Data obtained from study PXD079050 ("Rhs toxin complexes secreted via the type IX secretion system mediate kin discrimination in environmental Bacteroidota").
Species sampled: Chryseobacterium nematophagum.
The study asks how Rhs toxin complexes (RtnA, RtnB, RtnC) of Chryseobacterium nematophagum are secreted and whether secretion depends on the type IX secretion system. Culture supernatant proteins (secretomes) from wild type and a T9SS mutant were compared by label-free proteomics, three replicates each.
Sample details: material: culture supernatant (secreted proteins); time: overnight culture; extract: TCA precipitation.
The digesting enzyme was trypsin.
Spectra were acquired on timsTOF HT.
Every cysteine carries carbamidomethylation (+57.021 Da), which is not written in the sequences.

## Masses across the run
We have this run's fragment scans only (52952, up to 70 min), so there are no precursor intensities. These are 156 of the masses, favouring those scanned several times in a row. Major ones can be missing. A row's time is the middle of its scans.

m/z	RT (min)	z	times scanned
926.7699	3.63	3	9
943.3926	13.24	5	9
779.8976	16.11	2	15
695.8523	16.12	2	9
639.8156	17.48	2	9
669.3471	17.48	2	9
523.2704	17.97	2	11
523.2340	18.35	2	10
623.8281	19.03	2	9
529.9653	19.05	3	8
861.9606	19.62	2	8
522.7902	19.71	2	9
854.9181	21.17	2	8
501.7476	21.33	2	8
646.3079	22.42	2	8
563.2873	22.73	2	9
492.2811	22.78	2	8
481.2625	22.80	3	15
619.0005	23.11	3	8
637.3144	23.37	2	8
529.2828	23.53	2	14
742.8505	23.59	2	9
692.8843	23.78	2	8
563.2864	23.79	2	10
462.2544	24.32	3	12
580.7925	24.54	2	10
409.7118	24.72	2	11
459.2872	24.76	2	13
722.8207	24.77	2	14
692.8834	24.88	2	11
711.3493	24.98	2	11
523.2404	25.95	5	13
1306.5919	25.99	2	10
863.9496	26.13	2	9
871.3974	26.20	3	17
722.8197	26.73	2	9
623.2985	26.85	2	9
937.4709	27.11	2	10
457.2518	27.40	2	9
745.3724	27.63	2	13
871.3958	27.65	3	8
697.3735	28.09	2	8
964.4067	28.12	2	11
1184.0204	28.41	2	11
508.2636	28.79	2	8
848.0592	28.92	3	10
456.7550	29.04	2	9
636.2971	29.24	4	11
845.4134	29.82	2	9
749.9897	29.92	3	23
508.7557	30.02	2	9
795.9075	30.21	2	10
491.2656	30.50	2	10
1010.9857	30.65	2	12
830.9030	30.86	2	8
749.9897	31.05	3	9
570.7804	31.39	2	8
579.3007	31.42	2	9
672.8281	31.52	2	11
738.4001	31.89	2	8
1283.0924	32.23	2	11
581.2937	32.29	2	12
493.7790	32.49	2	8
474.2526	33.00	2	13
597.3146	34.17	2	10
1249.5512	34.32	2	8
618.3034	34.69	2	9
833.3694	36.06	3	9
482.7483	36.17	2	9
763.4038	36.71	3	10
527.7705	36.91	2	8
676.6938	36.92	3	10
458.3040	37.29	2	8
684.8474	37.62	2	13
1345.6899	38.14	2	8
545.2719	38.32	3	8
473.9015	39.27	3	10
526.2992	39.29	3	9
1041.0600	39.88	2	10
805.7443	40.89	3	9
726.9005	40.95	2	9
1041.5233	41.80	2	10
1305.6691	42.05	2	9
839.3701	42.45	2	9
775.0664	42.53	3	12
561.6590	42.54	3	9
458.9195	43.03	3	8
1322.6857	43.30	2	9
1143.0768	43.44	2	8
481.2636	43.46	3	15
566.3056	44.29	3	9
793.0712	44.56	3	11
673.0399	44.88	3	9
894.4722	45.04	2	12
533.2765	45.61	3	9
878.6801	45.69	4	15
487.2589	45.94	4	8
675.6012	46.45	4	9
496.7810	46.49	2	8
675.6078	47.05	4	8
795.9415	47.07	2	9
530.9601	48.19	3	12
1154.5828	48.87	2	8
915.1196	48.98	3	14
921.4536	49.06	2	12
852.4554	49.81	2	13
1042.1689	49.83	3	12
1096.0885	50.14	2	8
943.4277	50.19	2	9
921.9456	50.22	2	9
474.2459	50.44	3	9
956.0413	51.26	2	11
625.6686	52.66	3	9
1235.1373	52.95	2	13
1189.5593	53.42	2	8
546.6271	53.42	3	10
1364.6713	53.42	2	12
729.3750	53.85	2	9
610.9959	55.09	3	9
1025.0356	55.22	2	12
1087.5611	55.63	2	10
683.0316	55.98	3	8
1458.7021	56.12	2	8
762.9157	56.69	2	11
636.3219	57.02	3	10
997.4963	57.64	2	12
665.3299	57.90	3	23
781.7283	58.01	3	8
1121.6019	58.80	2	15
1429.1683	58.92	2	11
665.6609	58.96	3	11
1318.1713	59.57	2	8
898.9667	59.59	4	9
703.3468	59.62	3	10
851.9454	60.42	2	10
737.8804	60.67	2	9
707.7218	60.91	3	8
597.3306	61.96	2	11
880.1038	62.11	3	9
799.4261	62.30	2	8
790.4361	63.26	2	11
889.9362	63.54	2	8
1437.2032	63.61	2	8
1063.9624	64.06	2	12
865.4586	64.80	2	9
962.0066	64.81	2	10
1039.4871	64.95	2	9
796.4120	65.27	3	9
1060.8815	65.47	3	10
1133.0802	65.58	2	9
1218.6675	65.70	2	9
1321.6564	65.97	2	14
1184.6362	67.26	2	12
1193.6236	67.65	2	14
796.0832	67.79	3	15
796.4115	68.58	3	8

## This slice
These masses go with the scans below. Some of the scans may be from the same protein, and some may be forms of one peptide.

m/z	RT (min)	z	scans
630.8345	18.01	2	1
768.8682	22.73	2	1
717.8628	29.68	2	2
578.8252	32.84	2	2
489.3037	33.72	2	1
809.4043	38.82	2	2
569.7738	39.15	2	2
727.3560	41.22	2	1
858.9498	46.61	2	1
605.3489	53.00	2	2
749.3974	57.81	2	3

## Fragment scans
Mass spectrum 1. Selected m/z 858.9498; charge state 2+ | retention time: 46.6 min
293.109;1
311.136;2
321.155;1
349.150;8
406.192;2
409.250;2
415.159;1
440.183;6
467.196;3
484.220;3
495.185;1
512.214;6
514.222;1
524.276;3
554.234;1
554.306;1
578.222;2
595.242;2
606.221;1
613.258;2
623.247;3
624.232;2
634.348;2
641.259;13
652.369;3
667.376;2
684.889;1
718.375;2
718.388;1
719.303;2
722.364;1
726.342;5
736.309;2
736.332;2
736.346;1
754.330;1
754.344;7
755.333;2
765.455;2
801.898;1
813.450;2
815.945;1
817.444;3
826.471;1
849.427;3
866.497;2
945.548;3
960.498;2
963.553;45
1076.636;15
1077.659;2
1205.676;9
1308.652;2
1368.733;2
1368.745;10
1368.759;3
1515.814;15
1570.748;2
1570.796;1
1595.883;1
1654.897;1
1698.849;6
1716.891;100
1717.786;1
Rank 1: SNFYELPTLKDYVK (high)
Ion assignments:
  409.25 y3
  524.28 y4
  652.37 y5
  765.46 y6
  866.50 y7
  963.55 y8
  1076.64 y9
  1205.68 y10
  1368.75 y11
  1515.81 y12
  349.15 b3
  512.21 b4
  641.26 b5
  754.34 b6
  1308.65 b11
  1570.80 b13
  634.35 y5-H2O
  945.55 y8-H2O
  495.19 b4-NH3
  623.25 b5-H2O
  624.23 b5-NH3
  736.33 b6-H2O
  321.16 a3
  484.22 a4
  1716.89 precursor
  440.18 FYE internal
  718.38 PTLKDY internal

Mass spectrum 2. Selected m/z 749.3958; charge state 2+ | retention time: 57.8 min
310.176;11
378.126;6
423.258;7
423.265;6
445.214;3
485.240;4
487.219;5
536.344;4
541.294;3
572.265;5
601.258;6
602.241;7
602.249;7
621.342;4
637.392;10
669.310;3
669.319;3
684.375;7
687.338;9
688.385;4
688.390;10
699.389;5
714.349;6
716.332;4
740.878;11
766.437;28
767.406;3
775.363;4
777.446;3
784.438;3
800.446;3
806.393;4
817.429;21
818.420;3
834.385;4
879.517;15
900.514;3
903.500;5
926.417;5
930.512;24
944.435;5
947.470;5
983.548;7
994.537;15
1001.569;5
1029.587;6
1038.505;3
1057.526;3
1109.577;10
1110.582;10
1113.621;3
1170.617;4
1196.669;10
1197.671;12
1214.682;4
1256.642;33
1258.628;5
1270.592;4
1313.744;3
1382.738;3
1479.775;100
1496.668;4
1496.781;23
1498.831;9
Rank 1: QIFDDIETIIYK (high)
Ion assignments:
  310.18 y2
  423.26 y3
  536.34 y4
  637.39 y5
  766.44 y6
  879.52 y7
  994.54 y8
  1109.58 y9
  1256.64 y10
  487.22 b4-NH3
  601.26 b5-H2O
  602.25 b5-NH3
  714.35 b6-H2O
  944.44 b8-H2O
  1057.53 b9-H2O
  1170.62 b10-H2O
  740.88 precursor-NH3^2+
  1110.58 y9 M+1
Likely interfering peptide: NVVVEKPFTVTVLEAEELVK (3+, m/z 748.43): y6 688.39, y7 817.43, y8 930.51, y9 1029.59, b11 1214.68, b12 1313.74

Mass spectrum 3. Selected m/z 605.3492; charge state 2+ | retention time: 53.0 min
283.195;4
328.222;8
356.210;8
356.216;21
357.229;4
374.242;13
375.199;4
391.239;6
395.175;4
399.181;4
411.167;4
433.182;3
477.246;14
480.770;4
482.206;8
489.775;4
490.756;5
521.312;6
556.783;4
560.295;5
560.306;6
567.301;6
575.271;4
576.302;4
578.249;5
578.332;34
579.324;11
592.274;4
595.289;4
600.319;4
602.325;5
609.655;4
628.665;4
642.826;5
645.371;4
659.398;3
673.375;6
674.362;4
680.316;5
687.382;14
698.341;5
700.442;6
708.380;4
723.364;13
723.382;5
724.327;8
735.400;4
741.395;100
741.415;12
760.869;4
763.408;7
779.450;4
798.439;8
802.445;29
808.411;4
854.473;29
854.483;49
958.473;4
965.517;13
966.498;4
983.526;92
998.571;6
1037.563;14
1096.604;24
Rank 1: ILEIYGFNLK (high)
Ion assignments:
  374.24 y3
  521.31 y4
  578.33 y5
  741.40 y6
  854.47 y7
  983.53 y8
  1096.60 y9
  356.22 b3
  965.52 y8-H2O
  966.50 y8-NH3
  328.22 a3
  482.21 YGFN internal

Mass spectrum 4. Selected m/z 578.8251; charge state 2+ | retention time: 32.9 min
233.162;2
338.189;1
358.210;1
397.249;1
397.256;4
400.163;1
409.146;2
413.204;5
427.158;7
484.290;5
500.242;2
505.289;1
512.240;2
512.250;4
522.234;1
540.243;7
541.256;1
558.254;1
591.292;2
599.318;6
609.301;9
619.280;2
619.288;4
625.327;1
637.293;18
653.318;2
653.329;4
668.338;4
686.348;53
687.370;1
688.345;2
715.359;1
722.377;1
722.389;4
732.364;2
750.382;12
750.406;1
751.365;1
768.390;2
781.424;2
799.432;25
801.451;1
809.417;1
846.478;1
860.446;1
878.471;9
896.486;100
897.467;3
Rank 1: FIPLSDSHLK (high)
Ion assignments:
  397.26 y3
  484.29 y4
  599.32 y5
  686.35 y6
  799.43 y7
  896.49 y8
  505.29 y9^2+
  358.21 b3
  668.34 y6-H2O
  781.42 y7-H2O
  878.47 y8-H2O
  233.16 a2
  413.20 PLSD internal
  427.16 SDSH internal
  637.29 PLSDSH internal

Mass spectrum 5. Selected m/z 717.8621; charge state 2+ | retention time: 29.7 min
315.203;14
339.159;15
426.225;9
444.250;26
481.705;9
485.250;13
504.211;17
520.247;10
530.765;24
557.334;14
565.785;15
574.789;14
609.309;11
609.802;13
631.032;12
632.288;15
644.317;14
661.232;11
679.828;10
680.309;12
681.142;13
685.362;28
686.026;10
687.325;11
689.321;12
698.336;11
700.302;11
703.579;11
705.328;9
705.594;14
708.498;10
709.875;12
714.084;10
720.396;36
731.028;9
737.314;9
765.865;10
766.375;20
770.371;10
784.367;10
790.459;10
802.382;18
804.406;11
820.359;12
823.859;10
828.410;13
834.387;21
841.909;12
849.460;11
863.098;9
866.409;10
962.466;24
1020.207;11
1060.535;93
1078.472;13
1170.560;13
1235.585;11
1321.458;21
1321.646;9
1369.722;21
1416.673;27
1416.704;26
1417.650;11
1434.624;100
Rank 1: ISSSPNEYIEPAK (high)
Ion assignments:
  315.20 y3
  444.25 y4
  557.33 y5
  720.40 y6
  1060.54 y9
  530.77 y9^2+
  1321.65 y12
  504.21 PNEY internal

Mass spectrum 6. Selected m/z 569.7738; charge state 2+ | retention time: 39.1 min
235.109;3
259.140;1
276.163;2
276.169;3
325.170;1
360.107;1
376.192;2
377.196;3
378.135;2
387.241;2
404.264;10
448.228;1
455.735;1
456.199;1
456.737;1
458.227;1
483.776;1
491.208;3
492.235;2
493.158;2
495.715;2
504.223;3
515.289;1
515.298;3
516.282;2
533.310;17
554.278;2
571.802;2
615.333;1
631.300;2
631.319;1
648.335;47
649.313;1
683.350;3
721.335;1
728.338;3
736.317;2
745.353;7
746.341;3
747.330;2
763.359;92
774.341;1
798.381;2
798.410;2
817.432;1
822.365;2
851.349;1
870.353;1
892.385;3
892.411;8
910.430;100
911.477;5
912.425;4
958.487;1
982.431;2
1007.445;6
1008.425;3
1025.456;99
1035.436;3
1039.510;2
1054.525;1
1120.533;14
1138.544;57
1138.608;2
Rank 1: unidentified

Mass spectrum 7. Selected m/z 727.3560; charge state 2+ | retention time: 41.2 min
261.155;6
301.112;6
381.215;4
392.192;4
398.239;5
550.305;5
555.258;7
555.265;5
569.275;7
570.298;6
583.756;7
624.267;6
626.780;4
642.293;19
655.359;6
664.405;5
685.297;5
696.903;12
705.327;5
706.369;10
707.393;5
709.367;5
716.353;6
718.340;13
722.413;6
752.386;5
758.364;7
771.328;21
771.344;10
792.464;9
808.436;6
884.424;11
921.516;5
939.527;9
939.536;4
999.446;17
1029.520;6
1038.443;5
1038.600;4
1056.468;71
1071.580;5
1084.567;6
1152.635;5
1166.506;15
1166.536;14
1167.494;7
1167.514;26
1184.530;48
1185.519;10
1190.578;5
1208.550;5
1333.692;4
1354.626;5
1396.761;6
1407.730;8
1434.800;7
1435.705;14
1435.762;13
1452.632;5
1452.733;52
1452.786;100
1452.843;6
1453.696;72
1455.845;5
Rank 1: VGIQGDIESYMNK (high)
Ion assignments:
  261.16 y2
  392.19 y3
  555.26 y4
  642.29 y5
  771.33 y6
  884.42 y7
  999.45 y8
  1056.47 y9
  1184.53 y10
  1354.63 y12
  398.24 b4
  570.30 b6
  1038.44 y9-H2O
  1166.51 y10-H2O
  1167.49 y10-NH3
  583.76 y10-H2O^2+
  381.22 b4-NH3
  718.34 precursor-H2O^2+
  1453.70 precursor
  301.11 QGD internal
Likely interfering peptide: GKNNVFQIGLAYK (2+, m/z 726.41): y6 664.41, y7 792.46, y8 939.53, y9 1038.60, y10 1152.64

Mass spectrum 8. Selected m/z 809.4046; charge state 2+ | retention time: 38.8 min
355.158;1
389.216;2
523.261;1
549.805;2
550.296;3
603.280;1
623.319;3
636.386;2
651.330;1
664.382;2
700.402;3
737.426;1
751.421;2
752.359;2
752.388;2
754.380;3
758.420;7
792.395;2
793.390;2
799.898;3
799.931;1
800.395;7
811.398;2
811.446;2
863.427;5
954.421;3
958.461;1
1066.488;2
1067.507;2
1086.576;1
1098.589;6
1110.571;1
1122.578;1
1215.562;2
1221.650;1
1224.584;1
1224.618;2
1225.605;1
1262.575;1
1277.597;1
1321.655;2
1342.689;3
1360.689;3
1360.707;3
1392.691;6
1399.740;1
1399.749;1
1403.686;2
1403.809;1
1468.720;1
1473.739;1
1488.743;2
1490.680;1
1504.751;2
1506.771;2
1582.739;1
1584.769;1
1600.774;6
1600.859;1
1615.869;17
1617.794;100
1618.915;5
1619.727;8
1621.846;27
Rank 1: KFQFLSDESFNQK (fairly high)
Ion assignments:
  389.22 y3
  623.32 y5
  752.36 y6
  954.42 y8
  1067.51 y9
  664.38 b5
  751.42 b6
  636.39 a5
  800.40 precursor-H2O^2+
  1617.79 precursor

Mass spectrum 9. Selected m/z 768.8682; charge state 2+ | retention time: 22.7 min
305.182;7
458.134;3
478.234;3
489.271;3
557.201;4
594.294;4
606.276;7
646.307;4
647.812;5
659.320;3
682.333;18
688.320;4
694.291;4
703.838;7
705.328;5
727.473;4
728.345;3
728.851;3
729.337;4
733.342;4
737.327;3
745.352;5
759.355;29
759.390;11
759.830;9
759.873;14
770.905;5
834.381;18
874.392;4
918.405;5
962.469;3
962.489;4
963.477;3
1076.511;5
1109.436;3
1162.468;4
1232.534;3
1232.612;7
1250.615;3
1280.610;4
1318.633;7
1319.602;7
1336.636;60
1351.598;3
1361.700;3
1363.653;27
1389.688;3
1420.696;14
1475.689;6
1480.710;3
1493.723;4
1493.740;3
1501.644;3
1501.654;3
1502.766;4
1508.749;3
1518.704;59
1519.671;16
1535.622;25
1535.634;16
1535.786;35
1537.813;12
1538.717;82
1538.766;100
Rank 1: EAPYNKLDEGDGTK (fairly high)
Ion assignments:
  305.18 y3
  606.28 y6
  834.38 y8
  962.49 y9
  1076.51 y10
  1336.64 y12
  1232.53 b11
  1318.63 y12-H2O
  1319.60 y12-NH3
  1389.69 y13-H2O

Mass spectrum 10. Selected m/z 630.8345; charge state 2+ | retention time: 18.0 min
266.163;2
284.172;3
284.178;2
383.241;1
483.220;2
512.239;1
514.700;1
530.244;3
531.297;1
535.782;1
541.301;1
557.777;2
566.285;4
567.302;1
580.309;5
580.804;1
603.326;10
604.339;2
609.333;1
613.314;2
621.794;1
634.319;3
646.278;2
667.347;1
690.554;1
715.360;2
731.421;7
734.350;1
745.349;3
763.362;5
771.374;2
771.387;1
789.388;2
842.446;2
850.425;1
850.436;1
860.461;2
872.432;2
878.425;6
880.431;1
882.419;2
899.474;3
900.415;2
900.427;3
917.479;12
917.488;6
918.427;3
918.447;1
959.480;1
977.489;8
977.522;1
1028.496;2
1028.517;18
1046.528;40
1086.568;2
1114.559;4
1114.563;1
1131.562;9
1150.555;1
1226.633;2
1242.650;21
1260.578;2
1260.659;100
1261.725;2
Rank 1: TIEGEKGYVHK (high)
Ion assignments:
  284.17 y2
  383.24 y3
  603.33 y5
  731.42 y6
  860.46 y7
  917.49 y8
  1046.53 y9
  580.31 y10^2+
  530.24 b5
  715.36 b7
  878.43 b8
  977.49 b9
  1114.56 b10
  557.78 b10^2+
  266.16 y2-H2O
  842.45 y7-H2O
  899.47 y8-H2O
  1028.52 y9-H2O
  512.24 b5-H2O
  959.48 b9-H2O
  850.44 a8
  1260.66 precursor

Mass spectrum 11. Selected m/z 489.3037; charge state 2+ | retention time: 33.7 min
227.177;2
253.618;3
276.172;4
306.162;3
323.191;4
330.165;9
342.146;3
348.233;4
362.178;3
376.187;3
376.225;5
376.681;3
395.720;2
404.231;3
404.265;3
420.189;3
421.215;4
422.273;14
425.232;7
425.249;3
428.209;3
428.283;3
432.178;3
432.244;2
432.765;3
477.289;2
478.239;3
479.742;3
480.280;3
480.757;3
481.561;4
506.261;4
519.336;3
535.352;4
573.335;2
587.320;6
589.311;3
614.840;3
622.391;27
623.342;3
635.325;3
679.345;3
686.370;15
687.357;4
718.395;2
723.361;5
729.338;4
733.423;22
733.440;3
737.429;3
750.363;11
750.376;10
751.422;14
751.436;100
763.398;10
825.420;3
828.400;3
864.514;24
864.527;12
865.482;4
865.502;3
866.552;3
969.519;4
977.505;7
Rank 1: LIESIFKK (high)
Ion assignments:
  422.27 y3
  535.35 y4
  622.39 y5
  751.44 y6
  376.23 y6^2+
  864.51 y7
  432.77 y7^2+
  227.18 b2
  404.27 y3-H2O
  733.42 y6-H2O
  425.23 b4-H2O
  276.17 FK internal
  330.17 IES internal

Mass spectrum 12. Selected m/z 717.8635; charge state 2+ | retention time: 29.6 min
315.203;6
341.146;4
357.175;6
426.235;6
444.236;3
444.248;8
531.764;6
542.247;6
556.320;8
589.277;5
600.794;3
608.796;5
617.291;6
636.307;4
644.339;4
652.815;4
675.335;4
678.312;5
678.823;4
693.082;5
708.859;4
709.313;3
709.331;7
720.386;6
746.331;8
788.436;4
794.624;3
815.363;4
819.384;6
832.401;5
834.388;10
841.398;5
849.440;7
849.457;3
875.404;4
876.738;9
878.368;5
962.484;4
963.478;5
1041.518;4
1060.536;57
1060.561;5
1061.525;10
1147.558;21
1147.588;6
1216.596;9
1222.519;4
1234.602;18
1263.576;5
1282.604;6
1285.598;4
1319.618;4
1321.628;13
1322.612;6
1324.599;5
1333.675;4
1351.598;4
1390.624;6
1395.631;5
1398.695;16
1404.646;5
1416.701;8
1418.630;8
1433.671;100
The same precursor as scan 5 and at about the same time. Recurring here: that scan's y3, y4, y6, y9 and y12.
Rank 1: ISSSPNEYIEPAK (high)
Ion assignments:
  315.20 y3
  444.25 y4
  720.39 y6
  849.44 y7
  963.48 y8
  1060.54 y9
  1147.56 y10
  1234.60 y11
  1321.63 y12
  426.24 y4-H2O
  832.40 y7-NH3
  1216.60 y11-H2O
  608.80 y11-H2O^2+
  652.82 y12-NH3^2+
  357.18 b4-H2O
  708.86 precursor-H2O^2+
  341.15 PNE internal
  617.29 PNEYI internal

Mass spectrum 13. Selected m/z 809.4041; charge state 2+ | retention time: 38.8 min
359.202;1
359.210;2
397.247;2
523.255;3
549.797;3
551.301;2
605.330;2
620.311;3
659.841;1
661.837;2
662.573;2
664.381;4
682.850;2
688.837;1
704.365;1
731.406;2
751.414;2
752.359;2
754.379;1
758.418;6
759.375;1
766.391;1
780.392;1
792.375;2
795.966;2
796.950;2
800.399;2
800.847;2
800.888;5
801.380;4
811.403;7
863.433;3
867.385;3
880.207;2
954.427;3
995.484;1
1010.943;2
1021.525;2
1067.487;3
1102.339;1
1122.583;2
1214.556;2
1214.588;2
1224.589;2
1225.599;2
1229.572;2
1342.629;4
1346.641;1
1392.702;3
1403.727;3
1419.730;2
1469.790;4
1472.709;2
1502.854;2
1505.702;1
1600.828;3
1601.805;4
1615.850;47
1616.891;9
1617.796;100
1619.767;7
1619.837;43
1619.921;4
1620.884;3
The same precursor as scan 8 and at about the same time. Shared peaks include scan 8's b5, b6, y6, y8 and y9.
Rank 1: KFQFLSDESFNQK (fairly high)
Ion assignments:
  752.36 y6
  867.39 y7
  954.43 y8
  1067.49 y9
  1214.56 y10
  1342.63 y11
  551.30 b4
  664.38 b5
  751.41 b6
  995.48 b8
  1229.57 b10
  800.40 precursor-H2O^2+
  800.89 precursor-NH3^2+
  1617.80 precursor

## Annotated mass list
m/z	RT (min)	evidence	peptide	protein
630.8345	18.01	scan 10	TIEGEKGYVHK	SH3 domain-containing protein (A0A3M7LC13)
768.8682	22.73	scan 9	EAPYNKLDEGDGTK	SH3 domain-containing protein (A0A3M7LC13)
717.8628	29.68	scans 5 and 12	ISSSPNEYIEPAK	SH3 domain-containing protein (A0A3M7LC13)
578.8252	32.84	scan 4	FIPLSDSHLK	Aerolysin family beta-barrel pore-forming toxin (A0A3M7L8C0)
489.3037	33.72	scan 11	LIESIFKK	SH3 domain-containing protein (A0A3M7LC13)
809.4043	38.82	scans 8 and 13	KFQFLSDESFNQK	SH3 domain-containing protein (A0A3M7LC13)
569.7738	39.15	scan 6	unlabelled	-
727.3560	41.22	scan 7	VGIQGDIESYMNK	SH3 domain-containing protein (A0A3M7LC13)
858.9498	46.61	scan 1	SNFYELPTLKDYVK	SH3 domain-containing protein (A0A3M7LC13)
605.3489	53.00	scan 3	ILEIYGFNLK	SH3 domain-containing protein (A0A3M7LC13)
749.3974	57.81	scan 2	QIFDDIETIIYK	SH3 domain-containing protein (A0A3M7LC13)

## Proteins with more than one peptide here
- Scans 1, 2, 3, 5, 7, 8, 9, 10, 11, 12 and 13: 9 peptides of SH3 domain-containing protein (D1632_08155, A0A3M7LC13). These scans cover residues 41-54, 76-98, 182-189, 215-226, 251-263, 275-287, 298-311 and 368-378 of its 383 residues.